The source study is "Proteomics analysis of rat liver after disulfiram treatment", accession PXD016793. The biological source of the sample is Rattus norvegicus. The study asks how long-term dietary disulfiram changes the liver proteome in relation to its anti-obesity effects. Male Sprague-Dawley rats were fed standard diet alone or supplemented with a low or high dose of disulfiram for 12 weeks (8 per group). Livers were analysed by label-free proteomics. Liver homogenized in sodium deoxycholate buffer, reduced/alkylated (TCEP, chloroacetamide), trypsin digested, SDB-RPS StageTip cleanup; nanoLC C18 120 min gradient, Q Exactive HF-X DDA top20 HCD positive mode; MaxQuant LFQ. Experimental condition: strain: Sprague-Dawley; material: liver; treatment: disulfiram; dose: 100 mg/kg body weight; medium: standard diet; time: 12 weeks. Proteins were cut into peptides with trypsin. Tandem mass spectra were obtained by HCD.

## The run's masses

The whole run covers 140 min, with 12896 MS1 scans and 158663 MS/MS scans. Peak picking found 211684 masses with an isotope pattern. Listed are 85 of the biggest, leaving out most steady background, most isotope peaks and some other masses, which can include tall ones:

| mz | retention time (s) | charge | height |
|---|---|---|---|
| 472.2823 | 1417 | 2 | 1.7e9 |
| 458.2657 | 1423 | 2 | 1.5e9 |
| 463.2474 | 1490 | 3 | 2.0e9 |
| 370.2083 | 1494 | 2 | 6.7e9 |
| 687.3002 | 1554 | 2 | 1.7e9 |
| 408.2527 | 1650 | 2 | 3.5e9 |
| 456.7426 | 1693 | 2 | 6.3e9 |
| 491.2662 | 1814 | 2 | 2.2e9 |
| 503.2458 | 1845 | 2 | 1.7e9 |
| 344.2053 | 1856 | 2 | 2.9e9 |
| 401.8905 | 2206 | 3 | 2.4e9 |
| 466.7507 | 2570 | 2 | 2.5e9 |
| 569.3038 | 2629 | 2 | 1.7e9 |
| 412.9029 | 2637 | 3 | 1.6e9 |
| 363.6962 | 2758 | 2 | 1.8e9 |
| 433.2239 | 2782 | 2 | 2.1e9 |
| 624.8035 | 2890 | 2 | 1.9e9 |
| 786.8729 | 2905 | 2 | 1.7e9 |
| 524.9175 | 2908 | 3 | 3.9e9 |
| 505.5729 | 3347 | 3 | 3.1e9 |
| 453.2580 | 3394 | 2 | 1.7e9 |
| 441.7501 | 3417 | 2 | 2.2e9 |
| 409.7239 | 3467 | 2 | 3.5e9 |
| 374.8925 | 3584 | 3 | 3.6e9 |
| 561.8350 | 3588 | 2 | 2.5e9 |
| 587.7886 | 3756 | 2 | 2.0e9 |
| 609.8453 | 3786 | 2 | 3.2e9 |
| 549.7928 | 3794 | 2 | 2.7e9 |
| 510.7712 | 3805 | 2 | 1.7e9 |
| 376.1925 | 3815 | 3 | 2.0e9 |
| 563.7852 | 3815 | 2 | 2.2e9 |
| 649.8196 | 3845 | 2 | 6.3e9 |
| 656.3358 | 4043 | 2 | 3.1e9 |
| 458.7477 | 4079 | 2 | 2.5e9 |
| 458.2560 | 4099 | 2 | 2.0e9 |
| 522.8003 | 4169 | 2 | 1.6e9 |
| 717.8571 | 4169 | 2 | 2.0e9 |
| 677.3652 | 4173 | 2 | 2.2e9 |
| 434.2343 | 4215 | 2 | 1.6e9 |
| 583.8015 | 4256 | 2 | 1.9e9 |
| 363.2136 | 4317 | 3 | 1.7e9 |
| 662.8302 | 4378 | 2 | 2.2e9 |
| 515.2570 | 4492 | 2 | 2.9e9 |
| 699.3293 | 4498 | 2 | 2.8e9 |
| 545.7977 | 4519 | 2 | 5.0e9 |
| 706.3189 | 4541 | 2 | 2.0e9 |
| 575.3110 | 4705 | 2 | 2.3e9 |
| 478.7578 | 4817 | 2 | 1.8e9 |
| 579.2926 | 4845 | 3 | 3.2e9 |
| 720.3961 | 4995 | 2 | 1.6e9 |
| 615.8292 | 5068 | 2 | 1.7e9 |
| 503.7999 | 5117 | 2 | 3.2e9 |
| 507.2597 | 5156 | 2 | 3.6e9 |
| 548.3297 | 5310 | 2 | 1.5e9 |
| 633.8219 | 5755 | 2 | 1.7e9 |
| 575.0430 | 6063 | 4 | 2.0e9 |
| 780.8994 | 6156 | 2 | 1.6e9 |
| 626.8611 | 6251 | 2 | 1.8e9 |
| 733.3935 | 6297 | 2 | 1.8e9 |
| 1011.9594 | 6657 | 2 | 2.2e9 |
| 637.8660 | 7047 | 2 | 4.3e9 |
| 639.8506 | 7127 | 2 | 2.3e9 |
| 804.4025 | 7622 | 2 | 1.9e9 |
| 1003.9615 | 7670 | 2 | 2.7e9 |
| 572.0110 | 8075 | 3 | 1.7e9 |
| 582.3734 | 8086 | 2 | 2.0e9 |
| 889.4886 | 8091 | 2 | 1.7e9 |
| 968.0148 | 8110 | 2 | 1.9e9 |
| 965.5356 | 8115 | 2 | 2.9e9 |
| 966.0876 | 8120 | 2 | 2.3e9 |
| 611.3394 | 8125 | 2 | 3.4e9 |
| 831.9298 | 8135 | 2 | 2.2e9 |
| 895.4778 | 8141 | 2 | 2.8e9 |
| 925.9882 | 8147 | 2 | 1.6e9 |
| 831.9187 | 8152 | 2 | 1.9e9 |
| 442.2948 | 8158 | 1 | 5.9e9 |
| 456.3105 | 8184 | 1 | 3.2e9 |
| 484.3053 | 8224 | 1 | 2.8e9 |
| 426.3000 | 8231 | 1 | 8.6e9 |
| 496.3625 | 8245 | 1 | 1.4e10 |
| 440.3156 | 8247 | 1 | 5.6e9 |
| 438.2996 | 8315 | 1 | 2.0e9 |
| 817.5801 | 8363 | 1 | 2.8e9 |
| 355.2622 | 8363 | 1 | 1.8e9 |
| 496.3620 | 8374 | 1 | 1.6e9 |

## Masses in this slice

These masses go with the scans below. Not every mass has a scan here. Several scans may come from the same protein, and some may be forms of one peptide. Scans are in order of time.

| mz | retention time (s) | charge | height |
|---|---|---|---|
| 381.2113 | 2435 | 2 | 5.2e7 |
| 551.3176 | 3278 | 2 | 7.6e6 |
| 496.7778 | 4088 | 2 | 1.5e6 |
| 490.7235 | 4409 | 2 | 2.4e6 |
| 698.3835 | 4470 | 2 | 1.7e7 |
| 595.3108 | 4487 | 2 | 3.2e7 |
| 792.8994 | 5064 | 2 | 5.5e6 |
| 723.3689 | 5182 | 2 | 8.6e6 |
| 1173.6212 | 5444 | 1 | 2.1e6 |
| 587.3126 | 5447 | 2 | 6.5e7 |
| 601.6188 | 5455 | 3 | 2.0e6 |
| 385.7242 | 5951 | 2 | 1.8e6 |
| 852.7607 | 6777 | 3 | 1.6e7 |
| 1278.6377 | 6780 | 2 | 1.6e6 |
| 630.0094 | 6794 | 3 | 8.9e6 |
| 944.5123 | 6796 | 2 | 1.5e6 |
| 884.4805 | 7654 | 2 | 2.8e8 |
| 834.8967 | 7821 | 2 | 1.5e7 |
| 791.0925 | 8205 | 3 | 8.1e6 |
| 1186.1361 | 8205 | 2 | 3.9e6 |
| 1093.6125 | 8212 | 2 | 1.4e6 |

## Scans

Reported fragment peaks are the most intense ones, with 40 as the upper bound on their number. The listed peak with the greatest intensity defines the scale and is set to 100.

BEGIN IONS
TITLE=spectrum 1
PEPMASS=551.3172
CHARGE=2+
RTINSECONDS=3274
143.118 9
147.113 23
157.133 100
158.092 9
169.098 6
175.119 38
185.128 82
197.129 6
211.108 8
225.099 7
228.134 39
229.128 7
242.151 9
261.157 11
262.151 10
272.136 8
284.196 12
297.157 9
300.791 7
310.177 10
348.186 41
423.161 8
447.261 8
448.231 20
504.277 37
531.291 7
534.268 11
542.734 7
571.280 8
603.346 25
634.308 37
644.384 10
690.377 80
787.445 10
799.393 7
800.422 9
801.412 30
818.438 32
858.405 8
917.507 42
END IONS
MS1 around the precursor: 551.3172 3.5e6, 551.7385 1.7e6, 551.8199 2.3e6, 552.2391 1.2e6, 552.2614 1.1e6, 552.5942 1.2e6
Suggested sequence: AIVQSVGVSGGK - firm
Protein: Apoptosis-inducing factor 1, mitochondrial (Aifm1, Q9JM53)
Peaks accounted for: y1 = 147.113; a2 = 157.133; b2 = 185.128; int. VQ = 228.134; y3 = 261.157; b3 = 284.196; y4 = 348.186; y5 = 447.261; y6 = 504.277; y7 = 603.346; y8 = 690.377; y9-18 = 800.422; y9-17 = 801.412; y9 = 818.438; y10 = 917.507

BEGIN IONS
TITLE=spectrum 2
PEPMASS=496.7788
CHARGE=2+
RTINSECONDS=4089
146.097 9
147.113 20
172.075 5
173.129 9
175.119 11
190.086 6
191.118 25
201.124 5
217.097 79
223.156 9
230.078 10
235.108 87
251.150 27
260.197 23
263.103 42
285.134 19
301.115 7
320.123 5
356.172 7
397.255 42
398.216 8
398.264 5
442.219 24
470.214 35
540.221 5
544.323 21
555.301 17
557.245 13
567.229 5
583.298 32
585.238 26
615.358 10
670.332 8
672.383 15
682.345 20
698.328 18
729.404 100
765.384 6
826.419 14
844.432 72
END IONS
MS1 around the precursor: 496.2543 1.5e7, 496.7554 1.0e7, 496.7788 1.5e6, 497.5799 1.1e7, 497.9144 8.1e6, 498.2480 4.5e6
Suggested sequence: not identified
Several fragments fit a peptide of similar m/z: FDGGAFHLK, 2+, precursor 496.25. Ions: y1 = 147.113; y2 = 260.197; b2 = 263.103; b3 = 320.123; y3 = 397.255; y4 = 544.323; y5 = 615.358; y6 = 672.383; y7 = 729.404; y8 = 844.432

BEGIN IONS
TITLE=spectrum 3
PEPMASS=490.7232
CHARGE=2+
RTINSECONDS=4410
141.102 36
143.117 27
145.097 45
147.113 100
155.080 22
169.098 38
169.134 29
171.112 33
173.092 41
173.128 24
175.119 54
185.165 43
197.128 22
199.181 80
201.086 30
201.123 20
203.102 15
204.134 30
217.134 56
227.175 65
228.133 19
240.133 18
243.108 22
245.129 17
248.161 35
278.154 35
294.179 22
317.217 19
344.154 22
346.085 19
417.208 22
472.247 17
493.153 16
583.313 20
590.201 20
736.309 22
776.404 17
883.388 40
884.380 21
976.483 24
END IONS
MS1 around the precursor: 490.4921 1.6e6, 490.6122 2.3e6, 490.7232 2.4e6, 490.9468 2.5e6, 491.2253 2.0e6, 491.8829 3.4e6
Suggested sequence: PFDDDLMK - firm
Protein: Long-chain-fatty-acid--CoA ligase 5 (Acsl5, O88813)
Peaks accounted for: y1 = 147.113; a2 = 217.134; b2 = 245.129; y2 = 278.154; int. FDDD = 493.153; y7 = 883.388

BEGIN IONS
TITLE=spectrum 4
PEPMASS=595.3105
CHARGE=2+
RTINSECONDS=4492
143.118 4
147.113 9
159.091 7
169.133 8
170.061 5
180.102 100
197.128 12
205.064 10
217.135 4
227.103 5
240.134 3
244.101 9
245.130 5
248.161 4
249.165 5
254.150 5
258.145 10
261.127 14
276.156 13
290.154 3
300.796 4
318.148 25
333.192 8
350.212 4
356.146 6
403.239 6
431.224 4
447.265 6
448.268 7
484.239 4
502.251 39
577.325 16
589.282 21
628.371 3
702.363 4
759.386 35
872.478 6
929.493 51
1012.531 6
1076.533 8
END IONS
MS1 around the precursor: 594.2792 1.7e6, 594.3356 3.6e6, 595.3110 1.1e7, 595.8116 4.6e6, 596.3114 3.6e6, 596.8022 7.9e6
Suggested sequence: IM(ox)GLGLSPEEK - firm
Protein: Apoptosis-inducing factor 1, mitochondrial (Aifm1, Q9JM53)
Peaks accounted for: y1 = 147.113; b2-64 = 197.128; int. M(ox)G = 205.064; int. PE = 227.103; b3-64 = 254.150; y2-18 = 258.145; b2 = 261.127; y2 = 276.156; a3 = 290.154; b3 = 318.148; int. PEE = 356.146; y4-18 = 484.239; y4 = 502.251; y5 = 589.282; y6 = 702.363; y7 = 759.386; y8 = 872.478; y9 = 929.493; y10-64 = 1012.531; y10 = 1076.533

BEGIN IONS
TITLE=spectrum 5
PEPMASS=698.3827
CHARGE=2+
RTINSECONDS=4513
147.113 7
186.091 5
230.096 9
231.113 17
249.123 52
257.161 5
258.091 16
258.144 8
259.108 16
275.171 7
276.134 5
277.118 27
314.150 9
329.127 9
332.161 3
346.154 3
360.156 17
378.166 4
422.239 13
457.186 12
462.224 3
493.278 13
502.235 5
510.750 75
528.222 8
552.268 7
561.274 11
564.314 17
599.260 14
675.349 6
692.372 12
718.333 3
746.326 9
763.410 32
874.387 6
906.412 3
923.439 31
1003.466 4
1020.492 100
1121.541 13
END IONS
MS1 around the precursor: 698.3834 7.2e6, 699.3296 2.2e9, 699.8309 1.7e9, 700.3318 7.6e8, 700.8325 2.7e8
Suggested sequence: AIASAAEGGSVPPIR - tentative
Protein: Apoptosis-inducing factor 1, mitochondrial (Aifm1, Q9JM53), if the peptide is right
Peaks accounted for: no assignments
Likely also present: EFTPC(cam)AQAAFQK, 2+, precursor 699.33. Ions: y1 = 147.113; y2 = 275.171; b2 = 277.118; b3 = 378.166; y3 = 422.239; y4 = 493.278; y5 = 564.314; y6 = 692.372; y7 = 763.410; y8 = 923.439; y9 = 1020.492; y10 = 1121.541

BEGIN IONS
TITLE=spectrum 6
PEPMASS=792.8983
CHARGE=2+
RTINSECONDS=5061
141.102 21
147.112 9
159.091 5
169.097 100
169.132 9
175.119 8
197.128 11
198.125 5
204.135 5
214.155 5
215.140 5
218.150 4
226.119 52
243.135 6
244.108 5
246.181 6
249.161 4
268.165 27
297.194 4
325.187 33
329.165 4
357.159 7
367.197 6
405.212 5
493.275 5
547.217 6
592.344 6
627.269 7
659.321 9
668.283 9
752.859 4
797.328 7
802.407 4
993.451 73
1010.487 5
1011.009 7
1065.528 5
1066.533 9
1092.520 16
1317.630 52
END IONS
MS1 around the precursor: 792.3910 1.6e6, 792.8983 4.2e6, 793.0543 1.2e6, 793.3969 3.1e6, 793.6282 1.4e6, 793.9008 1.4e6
Suggested sequence: PAVPQVPVEGEDYGK - firm
Protein: Apoptosis-inducing factor 1, mitochondrial (Aifm1, Q9JM53)
Peaks accounted for: a2 = 141.102; y1 = 147.112; b2 = 169.097; int. VP-28 = 169.132; int. VP = 197.128; int. PQ-28 = 198.125; y2 = 204.135; int. PQ = 226.119; b3 = 268.165; int. VPQ = 325.187; y3 = 367.197; b5 = 493.275; b6 = 592.344; y12^2 = 659.321; y6 = 668.283; y7 = 797.328; y9 = 993.451; y10 = 1092.520; y12 = 1317.630

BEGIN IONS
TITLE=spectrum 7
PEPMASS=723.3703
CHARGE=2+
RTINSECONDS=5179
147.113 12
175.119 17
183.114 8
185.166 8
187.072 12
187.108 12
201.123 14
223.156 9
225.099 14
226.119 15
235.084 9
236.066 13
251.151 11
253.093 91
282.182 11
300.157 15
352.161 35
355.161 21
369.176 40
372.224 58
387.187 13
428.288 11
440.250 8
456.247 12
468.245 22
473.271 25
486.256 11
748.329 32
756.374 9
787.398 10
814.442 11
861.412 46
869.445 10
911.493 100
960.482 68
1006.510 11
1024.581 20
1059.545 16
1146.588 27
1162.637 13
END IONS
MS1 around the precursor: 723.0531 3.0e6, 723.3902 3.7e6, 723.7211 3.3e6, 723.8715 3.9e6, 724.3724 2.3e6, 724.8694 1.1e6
Suggested sequence: ADISVVIC(cam)DTPQK - firm
Protein: Long-chain-fatty-acid--CoA ligase 5 (Acsl5, O88813)
Peaks accounted for: y1 = 147.113; int. IS-18 = 183.114; b2 = 187.072; int. SV = 187.108; int. IS = 201.123; int. PQ = 226.119; b3 = 300.157; b4-18 = 369.176; y3 = 372.224; b4 = 387.187; y4-17 = 456.247; b5-18 = 468.245; y4 = 473.271; b5 = 486.256; y6 = 748.329; y7 = 861.412; y8 = 960.482; y9 = 1059.545; y10 = 1146.588
Likely also present: DHVYLQLHHLPPEQLATR, 3+, precursor 723.05. Ions: y1 = 175.119; b2 = 253.093; b3 = 352.161; y7 = 814.442; y8 = 911.493; b8 = 1006.510; y9 = 1024.581

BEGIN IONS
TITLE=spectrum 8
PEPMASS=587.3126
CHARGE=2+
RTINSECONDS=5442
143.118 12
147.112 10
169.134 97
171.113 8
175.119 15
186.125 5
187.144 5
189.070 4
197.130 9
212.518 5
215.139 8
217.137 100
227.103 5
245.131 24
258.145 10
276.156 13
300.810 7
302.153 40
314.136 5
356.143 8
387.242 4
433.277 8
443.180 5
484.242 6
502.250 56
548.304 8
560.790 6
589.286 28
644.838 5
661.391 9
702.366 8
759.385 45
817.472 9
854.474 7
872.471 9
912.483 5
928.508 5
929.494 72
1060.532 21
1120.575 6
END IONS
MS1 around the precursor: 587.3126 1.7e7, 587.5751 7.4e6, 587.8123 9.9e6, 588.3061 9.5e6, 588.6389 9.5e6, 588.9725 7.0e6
Compared with scan 4, this peptide measures about 16.00 Da lighter. Recurring here: that scan's y1, y2, y4, y5, y6, y7, y8 and y9. Moved by the same mass: scan 4's b2 to 245.131, b3 to 302.153, y10 to 1060.532.
Suggested sequence: IMGLGLSPEEK - firm
Protein: Apoptosis-inducing factor 1, mitochondrial (Aifm1, Q9JM53)
Peaks accounted for: int. GL-28 = 143.118; y1 = 147.112; int. GL = 171.113; int. MG = 189.070; a2 = 217.137; int. PE = 227.103; b2 = 245.131; y2-18 = 258.145; y2 = 276.156; b3 = 302.153; int. SPE = 314.136; int. PEE = 356.143; y4-18 = 484.242; y4 = 502.250; y5 = 589.286; y6 = 702.366; y7 = 759.385; y8 = 872.471; y9 = 929.494; y10 = 1060.532
Likely also present: RLEAELAAHEPAIQGVLDTGKK, 4+, precursor 587.33. Ions: y4 = 433.277; y5 = 548.304; y6 = 661.391; y8 = 817.472; b8 = 854.474; b10 = 1120.575

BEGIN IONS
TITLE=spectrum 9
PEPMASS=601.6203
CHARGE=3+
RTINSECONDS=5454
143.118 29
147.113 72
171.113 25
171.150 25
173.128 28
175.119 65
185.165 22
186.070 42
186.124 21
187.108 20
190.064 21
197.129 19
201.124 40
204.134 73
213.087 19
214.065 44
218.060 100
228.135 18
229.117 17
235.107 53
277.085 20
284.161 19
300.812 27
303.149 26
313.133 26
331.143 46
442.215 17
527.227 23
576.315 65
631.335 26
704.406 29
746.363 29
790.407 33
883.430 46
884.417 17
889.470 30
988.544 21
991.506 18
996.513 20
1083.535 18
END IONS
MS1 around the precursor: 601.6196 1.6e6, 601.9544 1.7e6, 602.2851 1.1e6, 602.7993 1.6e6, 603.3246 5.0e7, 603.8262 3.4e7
Suggested sequence: C(cam)GIEM(ox)LSLHDAENLGK - firm
Protein: Long-chain-fatty-acid--CoA ligase 5 (Acsl5, O88813)
Peaks accounted for: int. GI-28 = 143.118; y1 = 147.113; int. GI = 171.113; int. LS-28 = 173.128; y2-18 = 186.124; y2-17 = 187.108; a2 = 190.064; int. LS = 201.124; y2 = 204.134; b2 = 218.060; int. NL = 228.135; int. EM(ox) = 277.085; a3 = 303.149; b3-18 = 313.133; b3 = 331.143; y8^2 = 442.215; y6 = 631.335; y7 = 746.363; y8 = 883.430; y9 = 996.513; y10 = 1083.535

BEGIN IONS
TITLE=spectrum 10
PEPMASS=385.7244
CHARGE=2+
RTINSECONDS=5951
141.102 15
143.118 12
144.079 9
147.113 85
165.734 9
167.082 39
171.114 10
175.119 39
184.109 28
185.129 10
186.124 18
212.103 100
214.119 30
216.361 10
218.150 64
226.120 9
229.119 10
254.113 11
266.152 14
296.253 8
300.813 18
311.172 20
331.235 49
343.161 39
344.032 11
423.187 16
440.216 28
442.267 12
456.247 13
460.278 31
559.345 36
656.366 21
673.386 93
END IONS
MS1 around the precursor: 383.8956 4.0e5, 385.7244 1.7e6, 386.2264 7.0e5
Suggested sequence: PNVELAK - firm
Protein: Apoptosis-inducing factor 1, mitochondrial (Aifm1, Q9JM53)
Peaks accounted for: y1 = 147.113; a2 = 184.109; int. LA = 185.129; int. NV-28 = 186.124; b2 = 212.103; int. NV = 214.119; y2 = 218.150; int. VE = 229.119; b3 = 311.172; y3 = 331.235; int. NVE = 343.161; b4-17 = 423.187; b4 = 440.216; y4-18 = 442.267; int. NVEL = 456.247; y4 = 460.278; y5 = 559.345; y6-17 = 656.366; y6 = 673.386

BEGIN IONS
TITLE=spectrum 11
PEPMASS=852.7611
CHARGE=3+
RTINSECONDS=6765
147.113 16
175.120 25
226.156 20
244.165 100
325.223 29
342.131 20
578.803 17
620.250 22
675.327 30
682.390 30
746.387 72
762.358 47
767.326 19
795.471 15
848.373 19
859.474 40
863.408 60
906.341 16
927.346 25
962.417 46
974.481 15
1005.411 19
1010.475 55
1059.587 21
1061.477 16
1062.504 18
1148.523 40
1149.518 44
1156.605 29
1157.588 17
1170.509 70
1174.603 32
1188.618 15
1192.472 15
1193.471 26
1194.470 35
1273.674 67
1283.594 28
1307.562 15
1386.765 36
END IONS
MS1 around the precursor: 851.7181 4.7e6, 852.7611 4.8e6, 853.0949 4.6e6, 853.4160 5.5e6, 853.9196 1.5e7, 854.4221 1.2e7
Suggested sequence: KPVPPNPEDLSVIC(cam)FTSGTTGDPK - firm
Protein: a variant or close relative of Long-chain-fatty-acid--CoA ligase 5 (Acsl5, O88813)
Peaks accounted for: y1 = 147.113; b2 = 226.156; y2 = 244.165; b3 = 325.223; int. PED = 342.131; b11-18^2 = 578.803; y7 = 675.327; y8 = 762.358; b8 = 859.474; y9 = 863.408; b9 = 974.481; y10 = 1010.475; b20-17^2 = 1062.504; b11-18 = 1156.605; b11-17 = 1157.588; y11 = 1170.509; b11 = 1174.603; b12 = 1273.674; y12 = 1283.594; b13 = 1386.765

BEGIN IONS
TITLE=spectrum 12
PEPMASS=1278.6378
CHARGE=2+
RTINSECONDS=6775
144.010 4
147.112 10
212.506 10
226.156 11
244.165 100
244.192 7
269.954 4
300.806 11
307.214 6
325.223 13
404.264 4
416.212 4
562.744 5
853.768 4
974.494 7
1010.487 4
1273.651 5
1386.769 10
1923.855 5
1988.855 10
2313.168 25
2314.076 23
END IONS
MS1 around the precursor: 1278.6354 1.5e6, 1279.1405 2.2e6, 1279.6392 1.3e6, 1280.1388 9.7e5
The same neutral mass as scan 11, at another charge and at about the same time. The peaks in common include scan 11's b2, b3, b9, b13, y1, y2 and y10.
Suggested sequence: KPVPPNPEDLSVIC(cam)FTSGTTGDPK - good
Protein: a variant or close relative of Long-chain-fatty-acid--CoA ligase 5 (Acsl5, O88813)
Peaks accounted for: y1 = 147.112; b2 = 226.156; y2 = 244.165; b3-18 = 307.214; b3 = 325.223; b4-18 = 404.264; y4 = 416.212; b9 = 974.494; y10 = 1010.487; b13 = 1386.769; y22-17 = 2314.076

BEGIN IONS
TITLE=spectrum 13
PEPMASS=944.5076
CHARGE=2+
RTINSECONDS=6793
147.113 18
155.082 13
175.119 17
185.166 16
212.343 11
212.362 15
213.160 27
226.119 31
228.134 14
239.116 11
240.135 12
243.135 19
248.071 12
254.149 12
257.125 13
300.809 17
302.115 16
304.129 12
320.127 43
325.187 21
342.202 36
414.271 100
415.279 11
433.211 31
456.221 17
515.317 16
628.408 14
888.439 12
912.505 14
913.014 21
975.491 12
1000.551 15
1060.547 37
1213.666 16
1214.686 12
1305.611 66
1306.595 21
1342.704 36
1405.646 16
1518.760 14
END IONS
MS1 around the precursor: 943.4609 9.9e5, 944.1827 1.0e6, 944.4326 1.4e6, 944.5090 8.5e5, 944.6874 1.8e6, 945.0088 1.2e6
Suggested sequence: ATM(ox)LIENVEKDLTPGLK - firm
Protein: Long-chain-fatty-acid--CoA ligase 5 (Acsl5, O88813)
Peaks accounted for: y1 = 147.113; b2-18 = 155.082; b3-18 = 302.115; b3 = 320.127; y4 = 414.271; b4 = 433.211; y5 = 515.317; y6 = 628.408; b8 = 888.439; prec-64^2 = 912.505; prec-64^2 13C = 913.014; y9 = 1000.551; y11 = 1213.666; y12 = 1342.704

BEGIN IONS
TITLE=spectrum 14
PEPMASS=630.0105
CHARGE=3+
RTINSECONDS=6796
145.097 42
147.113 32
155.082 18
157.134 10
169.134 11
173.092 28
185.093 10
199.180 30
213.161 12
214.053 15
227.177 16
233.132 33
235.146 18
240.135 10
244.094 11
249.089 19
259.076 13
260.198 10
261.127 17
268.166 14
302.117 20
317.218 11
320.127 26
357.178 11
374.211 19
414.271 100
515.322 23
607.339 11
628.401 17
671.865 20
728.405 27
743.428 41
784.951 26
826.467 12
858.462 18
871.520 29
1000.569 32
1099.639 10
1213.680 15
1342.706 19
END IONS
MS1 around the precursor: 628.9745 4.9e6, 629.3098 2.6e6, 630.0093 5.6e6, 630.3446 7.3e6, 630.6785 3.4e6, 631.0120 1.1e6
The same neutral mass as scan 13, at another charge and at about the same time. The peaks in common include that scan's b3, y1, y4, y5, y6, y9, y11 and y12.
Suggested sequence: ATM(ox)LIENVEKDLTPGLK - firm
Protein: Long-chain-fatty-acid--CoA ligase 5 (Acsl5, O88813)
Peaks accounted for: a2 = 145.097; y1 = 147.113; b2-18 = 155.082; b2 = 173.092; int. LI-28 = 199.180; int. LI = 227.177; int. M(ox)L-28 = 233.132; int. EN = 244.094; int. TM(ox) = 249.089; y2 = 260.198; int. M(ox)L = 261.127; int. PGL = 268.166; b3-18 = 302.117; y3 = 317.218; b3 = 320.127; int. IEN = 357.178; int. M(ox)LI = 374.211; y4 = 414.271; y5 = 515.322; y11^2 = 607.339; y6 = 628.401; y12^2 = 671.865; y13^2 = 728.405; y7 = 743.428; y14^2 = 784.951; y15-64^2 = 826.467; y15^2 = 858.462; y8 = 871.520; y9 = 1000.569; y10 = 1099.639; y11 = 1213.680; y12 = 1342.706

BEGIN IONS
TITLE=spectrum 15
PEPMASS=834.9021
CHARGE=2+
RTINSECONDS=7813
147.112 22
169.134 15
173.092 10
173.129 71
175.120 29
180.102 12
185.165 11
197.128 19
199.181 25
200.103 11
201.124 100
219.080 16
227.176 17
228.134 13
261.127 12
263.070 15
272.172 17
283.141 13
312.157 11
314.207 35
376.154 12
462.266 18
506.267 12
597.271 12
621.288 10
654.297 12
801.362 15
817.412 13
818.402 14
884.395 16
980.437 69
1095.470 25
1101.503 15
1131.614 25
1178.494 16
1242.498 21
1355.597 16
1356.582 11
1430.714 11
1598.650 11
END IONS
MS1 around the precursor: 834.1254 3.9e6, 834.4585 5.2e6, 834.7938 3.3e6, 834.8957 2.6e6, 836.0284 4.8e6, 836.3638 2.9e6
Suggested sequence: TVILM(ox)DPFDDDLMK - good
Protein: Long-chain-fatty-acid--CoA ligase 5 (Acsl5, O88813)
Peaks accounted for: y1 = 147.112; a2 = 173.129; int. IL-28 = 199.181; b2 = 201.124; int. IL = 227.176; y2-17 = 261.127; int. M(ox)D = 263.070; b3 = 314.207; int. LM(ox)D = 376.154; y4 = 506.267; y5 = 621.288; y8 = 980.437; y9 = 1095.470; y10-64 = 1178.494; y10 = 1242.498; y11 = 1355.597

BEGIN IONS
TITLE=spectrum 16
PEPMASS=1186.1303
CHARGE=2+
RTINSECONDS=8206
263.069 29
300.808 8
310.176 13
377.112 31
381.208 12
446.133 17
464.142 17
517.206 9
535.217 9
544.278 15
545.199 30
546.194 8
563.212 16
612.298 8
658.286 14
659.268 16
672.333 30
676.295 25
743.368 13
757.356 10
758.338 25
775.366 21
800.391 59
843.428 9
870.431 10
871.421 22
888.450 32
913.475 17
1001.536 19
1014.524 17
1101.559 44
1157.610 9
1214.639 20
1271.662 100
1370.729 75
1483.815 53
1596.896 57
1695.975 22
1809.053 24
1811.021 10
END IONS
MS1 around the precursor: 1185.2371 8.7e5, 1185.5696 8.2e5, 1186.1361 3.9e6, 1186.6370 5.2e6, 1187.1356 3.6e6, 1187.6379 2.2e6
Suggested sequence: M(ox)DNSVLVLIVGLSTIGAGAYAYK - firm
Protein: Apoptosis-inducing factor 1, mitochondrial (Aifm1, Q9JM53)
Peaks accounted for: b2 = 263.069; y2 = 310.176; b3 = 377.112; y3 = 381.208; b4-18 = 446.133; b4 = 464.142; a5 = 535.217; y4 = 544.278; b5-18 = 545.199; b5 = 563.212; b6-64 = 612.298; b6-18 = 658.286; b6-17 = 659.268; y6 = 672.333; b6 = 676.295; y7 = 743.368; b7-18 = 757.356; b7-17 = 758.338; b7 = 775.366; y8 = 800.391; b8-18 = 870.431; b8-17 = 871.421; b8 = 888.450; y9 = 913.475; b9 = 1001.536; y10 = 1014.524; y11 = 1101.559; b11 = 1157.610; y12 = 1214.639; y13 = 1271.662; y14 = 1370.729; y15 = 1483.815; y16 = 1596.896; y17 = 1695.975; y18 = 1809.053

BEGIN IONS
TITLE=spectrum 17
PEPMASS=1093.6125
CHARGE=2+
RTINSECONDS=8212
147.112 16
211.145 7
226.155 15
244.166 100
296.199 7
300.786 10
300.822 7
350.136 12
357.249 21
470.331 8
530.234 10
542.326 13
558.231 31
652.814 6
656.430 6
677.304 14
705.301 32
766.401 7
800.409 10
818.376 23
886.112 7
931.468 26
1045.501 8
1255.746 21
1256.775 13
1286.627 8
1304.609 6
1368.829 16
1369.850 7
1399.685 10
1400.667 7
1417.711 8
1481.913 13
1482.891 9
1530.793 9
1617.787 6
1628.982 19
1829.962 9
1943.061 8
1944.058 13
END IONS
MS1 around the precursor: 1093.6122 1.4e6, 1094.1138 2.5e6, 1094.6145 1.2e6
Suggested sequence: YDAAHFLINTASLLSVLLPK - firm
Protein: ORMDL sphingolipid biosynthesis regulator 2 (Ormdl2, D4A2I4)
Peaks accounted for: y1 = 147.112; int. LP = 211.145; y2-18 = 226.155; y2 = 244.166; b3 = 350.136; y3 = 357.249; y4 = 470.331; a5 = 530.234; b5 = 558.231; b12^2 = 652.814; y6 = 656.430; a6 = 677.304; b6 = 705.301; b15-18^2 = 800.409; b7 = 818.376; b8 = 931.468; b9 = 1045.501; y12 = 1255.746; b12-18 = 1286.627; b12 = 1304.609; y13 = 1368.829; b13-18 = 1399.685; b13-17 = 1400.667; b13 = 1417.711; y14 = 1481.913; b14 = 1530.793; y15 = 1628.982; b17 = 1829.962; b18 = 1943.061; b18 13C = 1944.058

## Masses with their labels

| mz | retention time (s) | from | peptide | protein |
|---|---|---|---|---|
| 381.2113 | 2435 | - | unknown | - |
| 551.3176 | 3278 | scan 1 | AIVQSVGVSGGK | Aifm1 |
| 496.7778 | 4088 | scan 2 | unknown | - |
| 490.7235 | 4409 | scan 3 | PFDDDLMK | Acsl5 |
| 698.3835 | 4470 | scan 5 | AIASAAEGGSVPPIR (uncertain) | Aifm1, if the peptide is right |
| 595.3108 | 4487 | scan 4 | IM(ox)GLGLSPEEK | Aifm1 |
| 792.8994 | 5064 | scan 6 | PAVPQVPVEGEDYGK | Aifm1 |
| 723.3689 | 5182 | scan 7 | ADISVVIC(cam)DTPQK | Acsl5 |
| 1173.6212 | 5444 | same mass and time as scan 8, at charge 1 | IMGLGLSPEEK | Aifm1 |
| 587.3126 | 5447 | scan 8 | IMGLGLSPEEK | Aifm1 |
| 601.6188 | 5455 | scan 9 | C(cam)GIEM(ox)LSLHDAENLGK | Acsl5 |
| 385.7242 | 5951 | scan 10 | PNVELAK | Aifm1 |
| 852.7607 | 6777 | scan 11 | KPVPPNPEDLSVIC(cam)FTSGTTGDPK | a variant or close relative of Acsl5 |
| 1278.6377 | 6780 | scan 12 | KPVPPNPEDLSVIC(cam)FTSGTTGDPK | a variant or close relative of Acsl5 |
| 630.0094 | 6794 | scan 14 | ATM(ox)LIENVEKDLTPGLK | Acsl5 |
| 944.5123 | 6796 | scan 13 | ATM(ox)LIENVEKDLTPGLK | Acsl5 |
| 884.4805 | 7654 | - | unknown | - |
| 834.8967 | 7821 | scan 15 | TVILM(ox)DPFDDDLMK | Acsl5 |
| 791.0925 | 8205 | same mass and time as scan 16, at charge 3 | M(ox)DNSVLVLIVGLSTIGAGAYAYK | Aifm1 |
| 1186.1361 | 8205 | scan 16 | M(ox)DNSVLVLIVGLSTIGAGAYAYK | Aifm1 |
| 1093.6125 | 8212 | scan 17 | YDAAHFLINTASLLSVLLPK | Ormdl2 |

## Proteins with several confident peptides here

- Scans 1, 4, 6, 8, 10 and 16: 5 peptides of Apoptosis-inducing factor 1, mitochondrial (Aifm1, Q9JM53). These scans cover residues 63-85, 98-108, 366-377, 401-407 and 547-561 of its 612 residues. Scan 5 may belong here too.
- Scans 3, 7, 9, 11, 12, 13, 14 and 15: 6 peptides of Long-chain-fatty-acid--CoA ligase 5 (Acsl5, O88813) or of its close relatives.